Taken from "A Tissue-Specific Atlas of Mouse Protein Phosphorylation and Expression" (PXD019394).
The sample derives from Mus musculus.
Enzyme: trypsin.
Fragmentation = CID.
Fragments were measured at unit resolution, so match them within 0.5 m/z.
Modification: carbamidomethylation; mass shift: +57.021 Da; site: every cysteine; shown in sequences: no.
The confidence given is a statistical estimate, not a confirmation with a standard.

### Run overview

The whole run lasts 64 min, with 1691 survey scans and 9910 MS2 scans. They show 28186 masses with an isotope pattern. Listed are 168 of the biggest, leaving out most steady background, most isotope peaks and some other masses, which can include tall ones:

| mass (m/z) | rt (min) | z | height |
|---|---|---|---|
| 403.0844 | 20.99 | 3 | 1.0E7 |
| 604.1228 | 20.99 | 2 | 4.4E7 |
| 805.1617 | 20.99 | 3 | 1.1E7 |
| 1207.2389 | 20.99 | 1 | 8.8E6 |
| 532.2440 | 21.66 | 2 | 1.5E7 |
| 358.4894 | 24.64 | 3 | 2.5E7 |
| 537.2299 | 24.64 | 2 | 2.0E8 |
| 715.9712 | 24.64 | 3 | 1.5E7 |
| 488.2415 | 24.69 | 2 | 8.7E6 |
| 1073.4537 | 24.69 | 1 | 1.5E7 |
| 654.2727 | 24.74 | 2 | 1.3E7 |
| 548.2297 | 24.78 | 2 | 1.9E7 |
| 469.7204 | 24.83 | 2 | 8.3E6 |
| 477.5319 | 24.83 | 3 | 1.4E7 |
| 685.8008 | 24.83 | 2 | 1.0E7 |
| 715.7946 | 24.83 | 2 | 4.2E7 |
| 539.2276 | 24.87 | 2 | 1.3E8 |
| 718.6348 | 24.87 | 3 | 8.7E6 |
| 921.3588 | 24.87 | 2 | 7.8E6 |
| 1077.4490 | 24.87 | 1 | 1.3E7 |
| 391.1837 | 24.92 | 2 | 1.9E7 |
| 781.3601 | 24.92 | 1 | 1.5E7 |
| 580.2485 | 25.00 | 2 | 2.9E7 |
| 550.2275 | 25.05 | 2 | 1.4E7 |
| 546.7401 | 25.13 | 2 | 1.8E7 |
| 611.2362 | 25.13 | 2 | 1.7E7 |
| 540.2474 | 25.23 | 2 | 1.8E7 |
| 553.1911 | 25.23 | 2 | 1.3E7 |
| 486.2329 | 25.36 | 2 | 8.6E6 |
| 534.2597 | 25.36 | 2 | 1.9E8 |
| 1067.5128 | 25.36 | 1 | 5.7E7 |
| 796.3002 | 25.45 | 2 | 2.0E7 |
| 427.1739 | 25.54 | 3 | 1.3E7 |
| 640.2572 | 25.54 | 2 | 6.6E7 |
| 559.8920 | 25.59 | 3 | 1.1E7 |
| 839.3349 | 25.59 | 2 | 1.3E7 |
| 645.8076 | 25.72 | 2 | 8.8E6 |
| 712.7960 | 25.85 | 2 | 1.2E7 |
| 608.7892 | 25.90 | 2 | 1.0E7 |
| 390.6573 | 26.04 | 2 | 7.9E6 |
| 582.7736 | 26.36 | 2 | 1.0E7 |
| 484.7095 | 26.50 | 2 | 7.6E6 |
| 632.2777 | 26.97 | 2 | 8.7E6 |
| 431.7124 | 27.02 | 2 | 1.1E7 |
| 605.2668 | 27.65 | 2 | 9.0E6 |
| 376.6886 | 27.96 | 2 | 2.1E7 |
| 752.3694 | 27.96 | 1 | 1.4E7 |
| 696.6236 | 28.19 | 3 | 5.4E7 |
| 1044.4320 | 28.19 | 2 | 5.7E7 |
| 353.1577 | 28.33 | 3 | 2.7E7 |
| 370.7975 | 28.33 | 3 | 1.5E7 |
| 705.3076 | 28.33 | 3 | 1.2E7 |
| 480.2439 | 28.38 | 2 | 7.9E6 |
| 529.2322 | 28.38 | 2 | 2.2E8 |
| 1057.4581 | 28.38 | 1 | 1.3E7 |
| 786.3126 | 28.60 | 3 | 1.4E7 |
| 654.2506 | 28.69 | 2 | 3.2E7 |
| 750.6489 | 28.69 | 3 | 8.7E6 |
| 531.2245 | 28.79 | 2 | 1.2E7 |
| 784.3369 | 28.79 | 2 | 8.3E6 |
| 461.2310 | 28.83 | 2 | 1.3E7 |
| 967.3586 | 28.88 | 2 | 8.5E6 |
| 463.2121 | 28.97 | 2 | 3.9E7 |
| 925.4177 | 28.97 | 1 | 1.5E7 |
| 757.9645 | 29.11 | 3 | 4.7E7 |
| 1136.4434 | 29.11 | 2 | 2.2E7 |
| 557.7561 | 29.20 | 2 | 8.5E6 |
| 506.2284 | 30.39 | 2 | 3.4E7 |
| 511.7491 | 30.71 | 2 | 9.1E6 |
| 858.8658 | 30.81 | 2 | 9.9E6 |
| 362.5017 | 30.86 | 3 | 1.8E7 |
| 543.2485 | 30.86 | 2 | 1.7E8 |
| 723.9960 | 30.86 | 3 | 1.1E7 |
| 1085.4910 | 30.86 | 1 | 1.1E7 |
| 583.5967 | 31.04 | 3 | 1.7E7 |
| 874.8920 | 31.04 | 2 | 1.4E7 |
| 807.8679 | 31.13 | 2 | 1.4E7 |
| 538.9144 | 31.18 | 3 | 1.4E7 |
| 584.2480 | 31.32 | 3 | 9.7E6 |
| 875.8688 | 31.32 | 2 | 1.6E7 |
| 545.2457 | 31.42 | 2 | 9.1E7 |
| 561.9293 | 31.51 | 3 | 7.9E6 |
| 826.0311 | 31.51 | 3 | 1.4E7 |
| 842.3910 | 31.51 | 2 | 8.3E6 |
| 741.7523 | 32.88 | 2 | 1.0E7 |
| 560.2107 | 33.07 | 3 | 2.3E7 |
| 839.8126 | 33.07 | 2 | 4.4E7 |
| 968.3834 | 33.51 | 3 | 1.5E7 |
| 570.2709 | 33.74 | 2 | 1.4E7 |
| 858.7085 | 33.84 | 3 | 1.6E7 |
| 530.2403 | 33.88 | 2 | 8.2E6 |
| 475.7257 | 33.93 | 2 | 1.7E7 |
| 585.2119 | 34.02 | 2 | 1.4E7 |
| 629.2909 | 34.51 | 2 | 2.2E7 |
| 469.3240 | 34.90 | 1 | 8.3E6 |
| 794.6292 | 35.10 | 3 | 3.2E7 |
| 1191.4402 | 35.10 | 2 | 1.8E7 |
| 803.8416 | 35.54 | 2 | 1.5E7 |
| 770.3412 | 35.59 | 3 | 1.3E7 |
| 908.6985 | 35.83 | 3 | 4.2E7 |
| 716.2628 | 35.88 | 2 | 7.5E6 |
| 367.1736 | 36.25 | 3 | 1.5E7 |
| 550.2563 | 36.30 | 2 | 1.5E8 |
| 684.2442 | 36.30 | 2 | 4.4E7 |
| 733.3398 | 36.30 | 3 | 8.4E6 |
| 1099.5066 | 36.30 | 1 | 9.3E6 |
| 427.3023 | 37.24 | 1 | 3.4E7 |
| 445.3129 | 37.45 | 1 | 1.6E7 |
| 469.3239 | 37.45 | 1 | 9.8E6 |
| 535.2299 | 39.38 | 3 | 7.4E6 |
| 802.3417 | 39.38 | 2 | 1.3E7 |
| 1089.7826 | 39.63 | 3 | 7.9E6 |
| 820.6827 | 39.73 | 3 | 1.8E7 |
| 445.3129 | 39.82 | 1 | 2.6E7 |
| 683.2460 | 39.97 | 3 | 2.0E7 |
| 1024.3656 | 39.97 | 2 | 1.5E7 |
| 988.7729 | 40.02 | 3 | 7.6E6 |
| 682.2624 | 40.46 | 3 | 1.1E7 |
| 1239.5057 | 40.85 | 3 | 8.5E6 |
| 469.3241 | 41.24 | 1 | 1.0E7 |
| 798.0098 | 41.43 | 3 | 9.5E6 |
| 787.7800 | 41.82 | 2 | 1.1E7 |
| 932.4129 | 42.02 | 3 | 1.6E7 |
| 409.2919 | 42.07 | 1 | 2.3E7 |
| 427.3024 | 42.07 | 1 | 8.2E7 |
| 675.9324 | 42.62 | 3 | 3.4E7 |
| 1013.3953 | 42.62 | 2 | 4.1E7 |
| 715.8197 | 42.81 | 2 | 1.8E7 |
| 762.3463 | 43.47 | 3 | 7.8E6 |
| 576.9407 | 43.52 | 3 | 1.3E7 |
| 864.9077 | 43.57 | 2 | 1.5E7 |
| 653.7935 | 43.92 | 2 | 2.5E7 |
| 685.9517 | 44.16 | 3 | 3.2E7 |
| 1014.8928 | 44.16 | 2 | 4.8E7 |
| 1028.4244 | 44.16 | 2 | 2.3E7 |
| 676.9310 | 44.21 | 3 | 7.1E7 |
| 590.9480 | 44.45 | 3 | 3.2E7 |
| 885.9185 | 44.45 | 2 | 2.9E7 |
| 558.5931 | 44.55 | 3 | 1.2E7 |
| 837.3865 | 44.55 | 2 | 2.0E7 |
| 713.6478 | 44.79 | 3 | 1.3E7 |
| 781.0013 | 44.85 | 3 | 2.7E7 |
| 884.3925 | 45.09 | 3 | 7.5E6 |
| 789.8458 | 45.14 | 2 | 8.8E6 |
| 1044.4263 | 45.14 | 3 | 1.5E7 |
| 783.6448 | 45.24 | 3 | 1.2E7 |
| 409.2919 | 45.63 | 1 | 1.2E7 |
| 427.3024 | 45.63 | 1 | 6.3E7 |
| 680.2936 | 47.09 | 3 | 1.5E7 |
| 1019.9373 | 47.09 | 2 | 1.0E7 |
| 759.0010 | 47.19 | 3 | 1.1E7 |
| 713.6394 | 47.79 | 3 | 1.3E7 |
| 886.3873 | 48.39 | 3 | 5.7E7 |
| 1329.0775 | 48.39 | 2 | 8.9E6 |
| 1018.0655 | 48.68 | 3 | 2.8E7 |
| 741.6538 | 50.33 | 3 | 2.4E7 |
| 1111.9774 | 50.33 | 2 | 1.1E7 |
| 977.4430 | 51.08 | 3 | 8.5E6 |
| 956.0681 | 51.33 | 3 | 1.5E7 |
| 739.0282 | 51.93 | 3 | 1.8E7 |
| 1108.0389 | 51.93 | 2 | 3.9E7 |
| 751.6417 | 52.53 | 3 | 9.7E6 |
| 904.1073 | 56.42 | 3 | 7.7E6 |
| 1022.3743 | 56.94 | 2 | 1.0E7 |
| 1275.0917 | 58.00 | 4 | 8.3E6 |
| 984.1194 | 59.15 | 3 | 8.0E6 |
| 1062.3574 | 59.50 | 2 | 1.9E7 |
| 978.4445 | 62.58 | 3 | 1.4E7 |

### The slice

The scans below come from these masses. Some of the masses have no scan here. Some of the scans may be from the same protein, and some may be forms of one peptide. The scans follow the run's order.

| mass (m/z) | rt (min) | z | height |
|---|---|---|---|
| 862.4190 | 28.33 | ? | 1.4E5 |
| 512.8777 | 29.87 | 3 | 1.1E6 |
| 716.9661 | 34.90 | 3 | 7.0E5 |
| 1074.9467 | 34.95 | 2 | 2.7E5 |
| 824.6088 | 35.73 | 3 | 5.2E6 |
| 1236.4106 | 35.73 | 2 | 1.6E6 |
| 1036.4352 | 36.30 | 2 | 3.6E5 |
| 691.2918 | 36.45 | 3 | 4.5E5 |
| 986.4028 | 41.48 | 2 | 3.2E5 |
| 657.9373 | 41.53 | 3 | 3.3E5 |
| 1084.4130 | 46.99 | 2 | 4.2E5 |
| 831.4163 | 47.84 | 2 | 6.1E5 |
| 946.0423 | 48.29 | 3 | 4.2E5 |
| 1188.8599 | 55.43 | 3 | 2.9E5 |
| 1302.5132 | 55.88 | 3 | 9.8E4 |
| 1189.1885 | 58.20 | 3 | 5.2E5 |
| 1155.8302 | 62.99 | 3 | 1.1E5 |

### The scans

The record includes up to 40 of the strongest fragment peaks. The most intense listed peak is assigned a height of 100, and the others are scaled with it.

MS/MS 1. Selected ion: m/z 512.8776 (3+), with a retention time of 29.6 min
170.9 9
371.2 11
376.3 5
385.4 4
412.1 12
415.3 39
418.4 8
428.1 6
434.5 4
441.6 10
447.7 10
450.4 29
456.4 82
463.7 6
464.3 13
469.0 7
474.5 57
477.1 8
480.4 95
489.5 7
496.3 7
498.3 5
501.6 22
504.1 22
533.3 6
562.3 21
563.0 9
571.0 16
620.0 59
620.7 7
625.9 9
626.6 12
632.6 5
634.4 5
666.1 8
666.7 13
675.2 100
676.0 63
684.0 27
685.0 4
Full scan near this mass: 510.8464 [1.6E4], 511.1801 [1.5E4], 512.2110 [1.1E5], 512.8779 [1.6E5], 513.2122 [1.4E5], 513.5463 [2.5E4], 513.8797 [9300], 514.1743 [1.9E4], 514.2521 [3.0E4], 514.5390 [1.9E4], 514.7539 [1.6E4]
Fragment matches:
376.3 y3 +NSR
477.1 y7++
562.3 y9++ +GL
620.0 y10++ +D
684.0 y11++ +Q
456.4 y11+++
428.1 y7-H3PO4++
571.0 y10-H3PO4++
480.4 prec-H3PO4+++
Leading candidate: GLQDGLRS[Phospho]SS[Phospho]NSR, probability 30%; alternatively GLQDGLRS[Phospho]S[Phospho]SNSR, probability 25%; alternatively GLQDGLRSS[Phospho]S[Phospho]NSR, probability 15%; alternatively GLQDGLRS[Phospho]SSNS[Phospho]R, probability 10%

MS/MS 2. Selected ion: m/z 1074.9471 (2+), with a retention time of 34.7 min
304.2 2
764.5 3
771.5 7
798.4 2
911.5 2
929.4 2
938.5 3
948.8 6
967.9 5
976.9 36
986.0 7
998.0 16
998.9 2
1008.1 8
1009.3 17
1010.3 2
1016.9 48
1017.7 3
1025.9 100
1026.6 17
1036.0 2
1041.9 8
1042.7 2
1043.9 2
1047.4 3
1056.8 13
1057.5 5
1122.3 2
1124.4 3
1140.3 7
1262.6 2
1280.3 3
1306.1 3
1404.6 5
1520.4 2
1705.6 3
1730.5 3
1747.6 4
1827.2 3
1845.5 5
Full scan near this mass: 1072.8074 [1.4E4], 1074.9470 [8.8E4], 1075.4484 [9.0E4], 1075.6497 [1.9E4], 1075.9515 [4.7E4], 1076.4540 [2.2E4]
Fragment matches:
304.2 y2 +ER
771.5 y6
1009.3 y8 +GT[Phospho]
1124.4 y9 +D
1404.6 y11 +S[Phospho]I
1705.6 y14 +SVD
998.0 y17++ +TST
1140.3 b11
1730.5 b16
1845.5 b17 +D
911.5 y8-H3PO4
1026.6 y9-H3PO4
1520.4 y13-H3PO4
948.8 y17-H3PO4++
1122.3 b11-H2O
1280.3 b13-H3PO4
1747.6 b17-H3PO4
1025.9 prec-H3PO4++
1010.3 y8 M+1
Leading candidate: GPTSTSVDS[Phospho]IDGT[Phospho]PVRDER, probability 35%; alternatively GPTS[Phospho]TSVDSIDGT[Phospho]PVRDER, probability 20%; alternatively GPT[Phospho]STSVDSIDGT[Phospho]PVRDER, probability 15%; alternatively GPTSTS[Phospho]VDSIDGT[Phospho]PVRDER, probability 15%

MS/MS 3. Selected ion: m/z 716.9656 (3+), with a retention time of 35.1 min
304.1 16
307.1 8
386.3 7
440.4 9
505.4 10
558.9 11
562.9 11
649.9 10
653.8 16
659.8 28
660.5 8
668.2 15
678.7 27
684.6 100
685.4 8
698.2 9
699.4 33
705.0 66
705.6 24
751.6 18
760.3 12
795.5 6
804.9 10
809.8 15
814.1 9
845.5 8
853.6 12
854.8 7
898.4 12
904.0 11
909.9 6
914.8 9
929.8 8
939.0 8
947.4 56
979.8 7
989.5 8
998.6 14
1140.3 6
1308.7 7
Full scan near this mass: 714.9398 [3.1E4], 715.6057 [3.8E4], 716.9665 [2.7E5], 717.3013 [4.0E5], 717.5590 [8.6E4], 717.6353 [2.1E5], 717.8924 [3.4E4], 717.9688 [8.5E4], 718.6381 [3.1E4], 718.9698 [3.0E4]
Fragment matches:
304.1 y2 +ER
386.3 y6++
505.4 y8++ +GT[Phospho]
562.9 y9++ +D
760.3 y12++ +DS[Phospho]I
809.8 y13++ +V
853.6 y14++ +S
904.0 y15++ +T
947.4 y16++ +S
698.2 y18+++ +PT
1140.3 b11
653.8 y11-H3PO4++
898.4 y16-H3PO4++
939.0 b18-H3PO4++ or y16-NH3++
684.6 prec-H3PO4+++
Leading candidate: GPTSTSVDS[Phospho]IDGT[Phospho]PVRDER, probability 99%

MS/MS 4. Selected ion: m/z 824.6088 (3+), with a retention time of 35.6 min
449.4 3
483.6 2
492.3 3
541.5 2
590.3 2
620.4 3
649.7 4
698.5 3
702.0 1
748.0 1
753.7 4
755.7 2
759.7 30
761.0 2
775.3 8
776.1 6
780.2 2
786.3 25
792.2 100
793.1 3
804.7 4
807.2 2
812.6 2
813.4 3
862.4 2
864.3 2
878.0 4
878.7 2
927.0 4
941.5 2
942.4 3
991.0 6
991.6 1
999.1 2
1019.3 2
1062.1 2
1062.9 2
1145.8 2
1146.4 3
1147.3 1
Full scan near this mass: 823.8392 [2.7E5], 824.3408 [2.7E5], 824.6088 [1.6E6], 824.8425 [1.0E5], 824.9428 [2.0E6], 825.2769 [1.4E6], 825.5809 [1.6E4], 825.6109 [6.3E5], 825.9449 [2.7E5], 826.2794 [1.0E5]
Fragment matches:
492.3 y6
620.4 y7 +Q
1146.4 y11
449.4 b8++
590.3 b10++ +S[Phospho]D
804.7 b13++ +FS[Phospho]D
927.0 b15++ +DE
991.0 b16++ +Q
483.6 b9-H3PO4++
698.5 b12-H3PO4++
813.4 b14-H3PO4++
878.0 b15-H3PO4++
792.2 prec-H3PO4+++
1147.3 y11 M+1
Leading candidate: [Acetyl]-MHGHGGYDS[Phospho]DFS[Phospho]DDEQGGGSSK, probability 85%; alternatively [Acetyl]-MHGHGGY[Phospho]DSDFS[Phospho]DDEQGGGSSK, probability 10%

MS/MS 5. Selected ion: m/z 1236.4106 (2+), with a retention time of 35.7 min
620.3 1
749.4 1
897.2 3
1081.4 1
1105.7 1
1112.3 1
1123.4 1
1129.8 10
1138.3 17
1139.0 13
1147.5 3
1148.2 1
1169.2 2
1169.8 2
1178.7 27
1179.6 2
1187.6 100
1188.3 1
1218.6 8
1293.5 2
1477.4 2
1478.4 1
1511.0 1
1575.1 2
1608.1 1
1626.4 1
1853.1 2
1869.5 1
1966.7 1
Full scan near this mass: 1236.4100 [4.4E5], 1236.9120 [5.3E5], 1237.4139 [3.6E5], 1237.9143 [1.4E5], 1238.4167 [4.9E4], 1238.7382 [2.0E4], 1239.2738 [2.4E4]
Fragment matches:
620.3 y7
897.2 b8
1477.4 y14-H3PO4
1869.5 y18-H3PO4
1081.4 b10-H3PO4
1187.6 prec-H3PO4++
1478.4 y14-H3PO4 M+1
Leading candidate: [Acetyl]-MHGHGGYDS[Phospho]DFS[Phospho]DDEQGGGSSK, probability 85%

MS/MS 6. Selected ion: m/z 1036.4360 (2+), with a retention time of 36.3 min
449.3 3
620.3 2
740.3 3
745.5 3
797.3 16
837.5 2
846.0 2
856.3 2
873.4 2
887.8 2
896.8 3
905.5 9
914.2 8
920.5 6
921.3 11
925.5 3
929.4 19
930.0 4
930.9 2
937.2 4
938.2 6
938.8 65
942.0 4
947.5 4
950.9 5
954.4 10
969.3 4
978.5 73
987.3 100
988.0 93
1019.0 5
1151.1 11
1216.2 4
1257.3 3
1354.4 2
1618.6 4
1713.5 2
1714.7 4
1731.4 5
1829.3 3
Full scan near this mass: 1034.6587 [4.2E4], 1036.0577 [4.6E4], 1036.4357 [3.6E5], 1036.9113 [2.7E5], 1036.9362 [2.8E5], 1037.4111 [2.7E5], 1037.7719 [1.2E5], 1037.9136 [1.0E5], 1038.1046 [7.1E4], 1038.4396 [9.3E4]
Fragment matches:
856.3 y7
1151.1 y9 +S[Phospho]Q
921.3 b8
1216.2 b10 +S[Phospho]Q
1713.5 b14
1354.4 y12-H3PO4
1714.7 b15-H3PO4
914.2 b16-H3PO4++
954.4 b16-H2O++
987.3 prec-H3PO4++
Leading candidate: TFDQKDSVS[Phospho]QSS[Phospho]DQVLK, probability 35%; alternatively TFDQKDSVS[Phospho]QS[Phospho]SDQVLK, probability 25%; alternatively T[Phospho]FDQKDSVSQSS[Phospho]DQVLK, probability 5%; alternatively T[Phospho]FDQKDSVSQS[Phospho]SDQVLK, probability 5%

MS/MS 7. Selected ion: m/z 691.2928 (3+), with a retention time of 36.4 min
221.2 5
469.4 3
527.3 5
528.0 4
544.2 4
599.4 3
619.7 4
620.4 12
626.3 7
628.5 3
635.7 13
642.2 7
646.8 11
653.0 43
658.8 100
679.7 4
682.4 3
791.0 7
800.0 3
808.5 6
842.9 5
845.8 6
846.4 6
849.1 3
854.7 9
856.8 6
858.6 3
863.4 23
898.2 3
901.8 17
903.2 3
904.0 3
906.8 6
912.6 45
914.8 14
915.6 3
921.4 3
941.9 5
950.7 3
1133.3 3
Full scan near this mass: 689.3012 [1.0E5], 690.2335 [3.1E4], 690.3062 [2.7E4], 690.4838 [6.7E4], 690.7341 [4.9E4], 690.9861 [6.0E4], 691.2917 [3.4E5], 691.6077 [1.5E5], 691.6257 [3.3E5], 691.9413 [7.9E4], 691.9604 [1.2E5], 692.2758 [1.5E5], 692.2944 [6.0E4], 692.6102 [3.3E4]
Fragment matches:
791.0 y13++
854.7 y14++ +Q
912.6 y15++ +D
620.4 b5
921.4 b8 +DSV
906.8 b15++
527.3 y9-H3PO4++
863.4 y15-H3PO4++
808.5 b14-H3PO4++
914.8 b16-H3PO4++
221.2 a2
658.8 prec-H3PO4+++
Leading candidate: TFDQKDSVS[Phospho]QSS[Phospho]DQVLK, probability 40%; alternatively TFDQKDSVS[Phospho]QS[Phospho]SDQVLK, probability 35%; alternatively TFDQKDSVSQS[Phospho]S[Phospho]DQVLK, probability 15%

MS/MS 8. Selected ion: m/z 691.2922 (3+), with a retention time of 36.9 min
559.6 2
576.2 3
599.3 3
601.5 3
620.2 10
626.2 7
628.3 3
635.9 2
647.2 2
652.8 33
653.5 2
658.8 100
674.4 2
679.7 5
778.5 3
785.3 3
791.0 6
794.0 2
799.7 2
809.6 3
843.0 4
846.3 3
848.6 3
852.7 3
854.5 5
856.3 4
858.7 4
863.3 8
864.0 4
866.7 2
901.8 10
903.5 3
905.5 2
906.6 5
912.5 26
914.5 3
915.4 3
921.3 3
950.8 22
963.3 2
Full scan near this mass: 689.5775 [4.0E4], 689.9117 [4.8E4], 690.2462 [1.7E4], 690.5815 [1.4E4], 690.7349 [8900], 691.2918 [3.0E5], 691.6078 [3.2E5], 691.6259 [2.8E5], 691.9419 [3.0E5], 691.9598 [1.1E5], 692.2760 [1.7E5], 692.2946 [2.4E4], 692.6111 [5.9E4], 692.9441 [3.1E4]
Fragment matches:
856.3 y7
912.5 y15++
620.2 b5
921.3 b8 +DSV
863.3 y15-H3PO4++
914.5 b16-H3PO4++
658.8 prec-H3PO4+++
Leading candidate: TFDQKDSVS[Phospho]QSS[Phospho]DQVLK, probability 45%; alternatively TFDQKDSVS[Phospho]QS[Phospho]SDQVLK, probability 35%; alternatively TFDQKDS[Phospho]VSQSS[Phospho]DQVLK, probability 5%; alternatively TFDQKDSVSQS[Phospho]S[Phospho]DQVLK, probability 5%

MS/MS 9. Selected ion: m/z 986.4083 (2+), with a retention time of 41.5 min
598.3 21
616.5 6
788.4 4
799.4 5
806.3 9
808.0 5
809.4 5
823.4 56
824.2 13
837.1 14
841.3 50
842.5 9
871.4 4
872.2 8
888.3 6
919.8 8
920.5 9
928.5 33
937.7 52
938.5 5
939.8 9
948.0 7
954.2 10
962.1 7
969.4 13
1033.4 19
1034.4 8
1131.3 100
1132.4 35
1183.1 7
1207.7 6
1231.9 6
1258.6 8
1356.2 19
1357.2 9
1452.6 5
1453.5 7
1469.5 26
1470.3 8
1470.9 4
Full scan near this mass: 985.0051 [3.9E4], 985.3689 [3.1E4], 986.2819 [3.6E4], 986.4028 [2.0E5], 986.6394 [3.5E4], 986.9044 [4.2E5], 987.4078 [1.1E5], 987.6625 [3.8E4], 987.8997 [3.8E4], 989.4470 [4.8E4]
Fragment matches:
808.0 y6
1131.3 y9 +PPE
1356.2 y11 +PQ
1469.5 y12 +L
799.4 y13++ +K
616.5 b5
841.3 b7 +PQ
837.1 b14++
1033.4 y9-H3PO4
1258.6 y11-H3PO4
1452.6 y12-NH3
598.3 b5-H2O
823.4 b7-H2O
871.4 b15-H3PO4++
920.5 b8-H2O or b15++
937.7 prec-H3PO4++
842.5 b7 M+1
1132.4 y9 M+1
1357.2 y11 M+1
Leading candidate: ENMKLPQPPEGQCYS[Phospho]N, probability 99%

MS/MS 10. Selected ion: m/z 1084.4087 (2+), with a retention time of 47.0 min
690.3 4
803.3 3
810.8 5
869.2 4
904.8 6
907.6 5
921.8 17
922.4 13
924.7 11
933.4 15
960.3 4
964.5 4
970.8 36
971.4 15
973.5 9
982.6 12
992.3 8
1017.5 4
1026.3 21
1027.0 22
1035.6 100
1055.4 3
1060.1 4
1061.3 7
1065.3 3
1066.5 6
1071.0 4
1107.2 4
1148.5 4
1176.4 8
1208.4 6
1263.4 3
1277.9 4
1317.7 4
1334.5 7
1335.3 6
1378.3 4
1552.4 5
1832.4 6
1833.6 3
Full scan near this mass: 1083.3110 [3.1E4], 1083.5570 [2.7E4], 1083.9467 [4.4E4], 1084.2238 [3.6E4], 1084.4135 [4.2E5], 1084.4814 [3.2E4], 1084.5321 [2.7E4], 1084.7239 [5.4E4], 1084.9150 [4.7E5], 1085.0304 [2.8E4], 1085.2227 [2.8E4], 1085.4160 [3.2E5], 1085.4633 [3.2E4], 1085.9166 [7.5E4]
Fragment matches:
992.3 y8
1107.2 y9 +D
1208.4 y10 +T
1552.4 y13 +NDD
922.4 y15++ +YK
970.8 y16++ +P
960.3 b8
1061.3 b9 +T
1176.4 b10 +D
1263.4 b11 +S
1334.5 b12 +A
1832.4 b16
982.6 b17++ +M
921.8 y16-H3PO4++
1317.7 b12-NH3
933.4 b17-H3PO4++
973.5 b17-H2O++
1148.5 a10
1035.6 prec-H3PO4++
1335.3 b12 M+1
1833.6 b16 M+1
Leading candidate: LNPYKNDDTDSAS[Phospho]TDDMW, probability 65%; alternatively LNPYKNDDTDSAST[Phospho]DDMW, probability 30%

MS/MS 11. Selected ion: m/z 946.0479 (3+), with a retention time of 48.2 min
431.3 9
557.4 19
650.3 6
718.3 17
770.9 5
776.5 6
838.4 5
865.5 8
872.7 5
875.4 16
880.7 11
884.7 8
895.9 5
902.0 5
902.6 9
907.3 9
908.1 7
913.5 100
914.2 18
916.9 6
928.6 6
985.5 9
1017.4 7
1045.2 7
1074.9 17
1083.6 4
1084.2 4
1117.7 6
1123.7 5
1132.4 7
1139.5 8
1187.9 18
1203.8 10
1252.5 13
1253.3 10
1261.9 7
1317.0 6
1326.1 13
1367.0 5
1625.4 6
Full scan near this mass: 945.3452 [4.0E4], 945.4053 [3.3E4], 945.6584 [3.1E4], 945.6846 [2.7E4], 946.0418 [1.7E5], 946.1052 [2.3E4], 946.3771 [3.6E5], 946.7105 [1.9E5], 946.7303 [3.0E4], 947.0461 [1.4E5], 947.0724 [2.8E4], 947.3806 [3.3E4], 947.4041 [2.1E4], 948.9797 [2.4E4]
Fragment matches:
718.3 y6
928.6 y8 +PL
985.5 y9 +G
557.4 y10++ +K
650.3 y11++ +W
872.7 y15++
1074.9 y18++ +S[Phospho]AS[Phospho]
1132.4 y19++ +D
1261.9 y21++ +EE
1326.1 y22++ +E
907.3 y16-H3PO4++
1083.6 y19-H3PO4++
1187.9 y20-H2O++
1252.5 y21-H2O++
1317.0 y22-H2O++
1625.4 b14-H3PO4
913.5 prec-H3PO4+++
Leading candidate: NAEEEDS[Phospho]AS[Phospho]DSELWKGPLPETDEK, probability 50%; alternatively NAEEEDS[Phospho]ASDS[Phospho]ELWKGPLPETDEK, probability 25%; alternatively NAEEEDSAS[Phospho]DS[Phospho]ELWKGPLPETDEK, probability 20%

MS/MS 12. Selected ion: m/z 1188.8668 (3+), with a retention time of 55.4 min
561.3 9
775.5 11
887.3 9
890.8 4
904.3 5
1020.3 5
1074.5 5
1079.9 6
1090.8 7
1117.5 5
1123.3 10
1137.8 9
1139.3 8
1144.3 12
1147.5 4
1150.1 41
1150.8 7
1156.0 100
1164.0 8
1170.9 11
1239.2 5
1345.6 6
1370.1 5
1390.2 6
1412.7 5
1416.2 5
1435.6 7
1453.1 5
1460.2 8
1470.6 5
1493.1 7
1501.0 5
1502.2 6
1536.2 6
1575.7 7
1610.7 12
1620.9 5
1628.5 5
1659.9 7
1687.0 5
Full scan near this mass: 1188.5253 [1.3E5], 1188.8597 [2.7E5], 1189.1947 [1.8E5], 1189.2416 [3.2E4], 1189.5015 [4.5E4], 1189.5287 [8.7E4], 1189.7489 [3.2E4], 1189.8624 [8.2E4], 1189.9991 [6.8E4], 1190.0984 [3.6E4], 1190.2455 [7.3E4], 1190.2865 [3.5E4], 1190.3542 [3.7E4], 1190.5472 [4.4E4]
Fragment matches:
561.3 y5
775.5 y7 +TL
904.3 y8 +E
1074.5 y10 +GL
1412.7 b14
1502.2 b28++
1659.9 b31++ +SID
887.3 y8-NH3
1453.1 b28-H3PO4++
1493.1 b28-H2O++
1610.7 b31-H3PO4++
1156.0 prec-H3PO4+++
Leading candidate: GSINGYHVNGAINDAES[Phospho]VDSLS[Phospho]EGLETLSIDAR as its M+1 isotope, probability 10%; alternatively GS[Phospho]INGYHVNGAINDAESVDSLS[Phospho]EGLETLSIDAR as its M+1 isotope, probability 10%; alternatively GSINGYHVNGAINDAESVDS[Phospho]LS[Phospho]EGLETLSIDAR as its M+1 isotope, probability 10%; alternatively GSINGYHVNGAINDAES[Phospho]VDS[Phospho]LSEGLETLSIDAR as its M+1 isotope, probability 10%

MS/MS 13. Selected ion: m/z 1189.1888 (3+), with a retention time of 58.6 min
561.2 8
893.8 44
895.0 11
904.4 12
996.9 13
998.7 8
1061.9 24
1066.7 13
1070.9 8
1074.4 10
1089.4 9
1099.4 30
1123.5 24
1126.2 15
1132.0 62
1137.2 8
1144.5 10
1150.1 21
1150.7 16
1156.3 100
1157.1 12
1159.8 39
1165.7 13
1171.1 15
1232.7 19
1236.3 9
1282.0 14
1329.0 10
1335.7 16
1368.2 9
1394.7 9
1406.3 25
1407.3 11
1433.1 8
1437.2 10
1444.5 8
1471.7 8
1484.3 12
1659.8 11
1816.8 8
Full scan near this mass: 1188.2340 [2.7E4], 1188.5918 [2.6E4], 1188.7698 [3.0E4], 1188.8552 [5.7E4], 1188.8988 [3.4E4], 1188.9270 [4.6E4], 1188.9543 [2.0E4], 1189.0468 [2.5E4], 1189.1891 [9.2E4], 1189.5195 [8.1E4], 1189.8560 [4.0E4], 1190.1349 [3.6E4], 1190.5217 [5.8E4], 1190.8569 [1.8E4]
Fragment matches:
561.2 y5
904.4 y8 +ETL
1074.4 y10 +GL
1659.8 b31++
1132.0 b22-H3PO4++
1282.0 b25-H3PO4++
1329.0 y25++ or y26-H3PO4++
1394.7 b14-H3PO4 or b26++
1156.3 prec-H3PO4+++
Leading candidate: GS[Phospho]INGYHVNGAINDAESVDSLS[Phospho]EGLETLSIDAR as its M+2 isotope, probability 15%; alternatively GSIN[Deamidated]GYHVNGAINDAES[Phospho]VDS[Phospho]LSEGLETLSIDAR as its M+1 isotope, probability 10%; alternatively GS[Phospho]INGYHVNGAINDAESVDS[Phospho]LSEGLETLSIDAR as its M+2 isotope, probability 10%; alternatively GSINGYHVN[Deamidated]GAINDAES[Phospho]VDS[Phospho]LSEGLETLSIDAR as its M+1 isotope, probability 10%

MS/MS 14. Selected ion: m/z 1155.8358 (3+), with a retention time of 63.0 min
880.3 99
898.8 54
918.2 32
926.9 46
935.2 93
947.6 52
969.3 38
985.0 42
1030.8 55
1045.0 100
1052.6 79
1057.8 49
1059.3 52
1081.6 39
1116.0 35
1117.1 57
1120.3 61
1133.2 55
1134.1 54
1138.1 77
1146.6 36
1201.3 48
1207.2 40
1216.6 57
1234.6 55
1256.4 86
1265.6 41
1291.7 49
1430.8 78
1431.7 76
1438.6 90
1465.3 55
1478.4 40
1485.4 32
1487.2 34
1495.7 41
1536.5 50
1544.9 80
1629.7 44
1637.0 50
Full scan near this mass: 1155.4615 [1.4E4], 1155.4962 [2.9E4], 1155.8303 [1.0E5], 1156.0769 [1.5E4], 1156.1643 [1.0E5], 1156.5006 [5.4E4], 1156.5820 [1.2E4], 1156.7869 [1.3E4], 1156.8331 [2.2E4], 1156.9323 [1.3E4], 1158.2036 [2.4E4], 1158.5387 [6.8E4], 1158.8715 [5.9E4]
Fragment matches:
935.2 y8
1234.6 y11 +SLV
1207.2 y21++
1052.6 b9
1059.3 b18++
1116.0 b19++ +L
1265.6 b22++ +SLV
1495.7 b26++
Leading candidate: KTAFEFDVNSDS[Phospho]S[Phospho]ETADLLSLVSEEDVSNR as its M+1 isotope, probability 10%; alternatively KTAFEFDVNS[Phospho]DS[Phospho]SETADLLSLVSEEDVSNR as its M+1 isotope, probability 10%; alternatively KTAFEFDVNS[Phospho]DSS[Phospho]ETADLLSLVSEEDVSNR as its M+1 isotope, probability 10%; alternatively KTAFEFDVNSDS[Phospho]SET[Phospho]ADLLSLVSEEDVSNR as its M+1 isotope, probability 5%

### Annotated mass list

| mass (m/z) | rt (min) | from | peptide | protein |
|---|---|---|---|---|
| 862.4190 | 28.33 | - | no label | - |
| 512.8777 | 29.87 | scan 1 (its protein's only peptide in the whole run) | GLQDGLRS[Phospho]SS[Phospho]NSR (site uncertain) | Gnl1 (rests on one peptide) |
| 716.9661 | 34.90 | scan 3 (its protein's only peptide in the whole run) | GPTSTSVDS[Phospho]IDGT[Phospho]PVRDER | Rprd2 (rests on one peptide) |
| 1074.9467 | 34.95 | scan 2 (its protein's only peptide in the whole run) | GPTSTSVDS[Phospho]IDGT[Phospho]PVRDER (site uncertain) | Rprd2 (rests on one peptide) |
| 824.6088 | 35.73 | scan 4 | [Acetyl]-MHGHGGYDS[Phospho]DFS[Phospho]DDEQGGGSSK (site uncertain) | Fra10ac1 |
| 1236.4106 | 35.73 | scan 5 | [Acetyl]-MHGHGGYDS[Phospho]DFS[Phospho]DDEQGGGSSK | Fra10ac1 |
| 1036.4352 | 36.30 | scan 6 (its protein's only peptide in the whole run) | TFDQKDSVS[Phospho]QSS[Phospho]DQVLK (only a guess) | Terb1 (or a close relative), if the peptide is right (rests on one peptide) |
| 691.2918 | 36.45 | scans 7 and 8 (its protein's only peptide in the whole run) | TFDQKDSVS[Phospho]QSS[Phospho]DQVLK (site uncertain) | Terb1 (or a close relative) (rests on one peptide) |
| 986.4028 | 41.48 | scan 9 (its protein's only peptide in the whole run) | ENMKLPQPPEGQCYS[Phospho]N | Ube2v1 (rests on one peptide) |
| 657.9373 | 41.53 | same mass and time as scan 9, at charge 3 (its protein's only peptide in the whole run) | ENMKLPQPPEGQCYS[Phospho]N | Ube2v1 (rests on one peptide) |
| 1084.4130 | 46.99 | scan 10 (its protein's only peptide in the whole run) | LNPYKNDDTDSAS[Phospho]TDDMW (site uncertain) | Ppm1a (rests on one peptide) |
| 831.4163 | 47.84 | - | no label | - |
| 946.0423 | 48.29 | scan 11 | NAEEEDS[Phospho]AS[Phospho]DSELWKGPLPETDEK (site uncertain) | Fra10ac1 |
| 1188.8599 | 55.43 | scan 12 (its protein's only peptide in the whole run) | GSINGYHVNGAINDAES[Phospho]VDSLS[Phospho]EGLETLSIDAR as its M+1 isotope (only a guess) | Spats2, if the peptide is right (rests on one peptide) |
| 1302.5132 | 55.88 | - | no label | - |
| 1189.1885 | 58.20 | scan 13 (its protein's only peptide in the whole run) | GS[Phospho]INGYHVNGAINDAESVDSLS[Phospho]EGLETLSIDAR as its M+2 isotope (only a guess) | Spats2, if the peptide is right (rests on one peptide) |
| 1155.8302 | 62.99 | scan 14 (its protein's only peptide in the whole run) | KTAFEFDVNSDS[Phospho]S[Phospho]ETADLLSLVSEEDVSNR as its M+1 isotope (only a guess) | Sycp1, if the peptide is right (rests on one peptide) |

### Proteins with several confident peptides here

- Scans 4, 5 and 11: 2 peptides of Protein FRA10AC1 homolog (Fra10ac1, Q8BP78). These scans cover residues 1-22 and 277-300 of its 315 residues.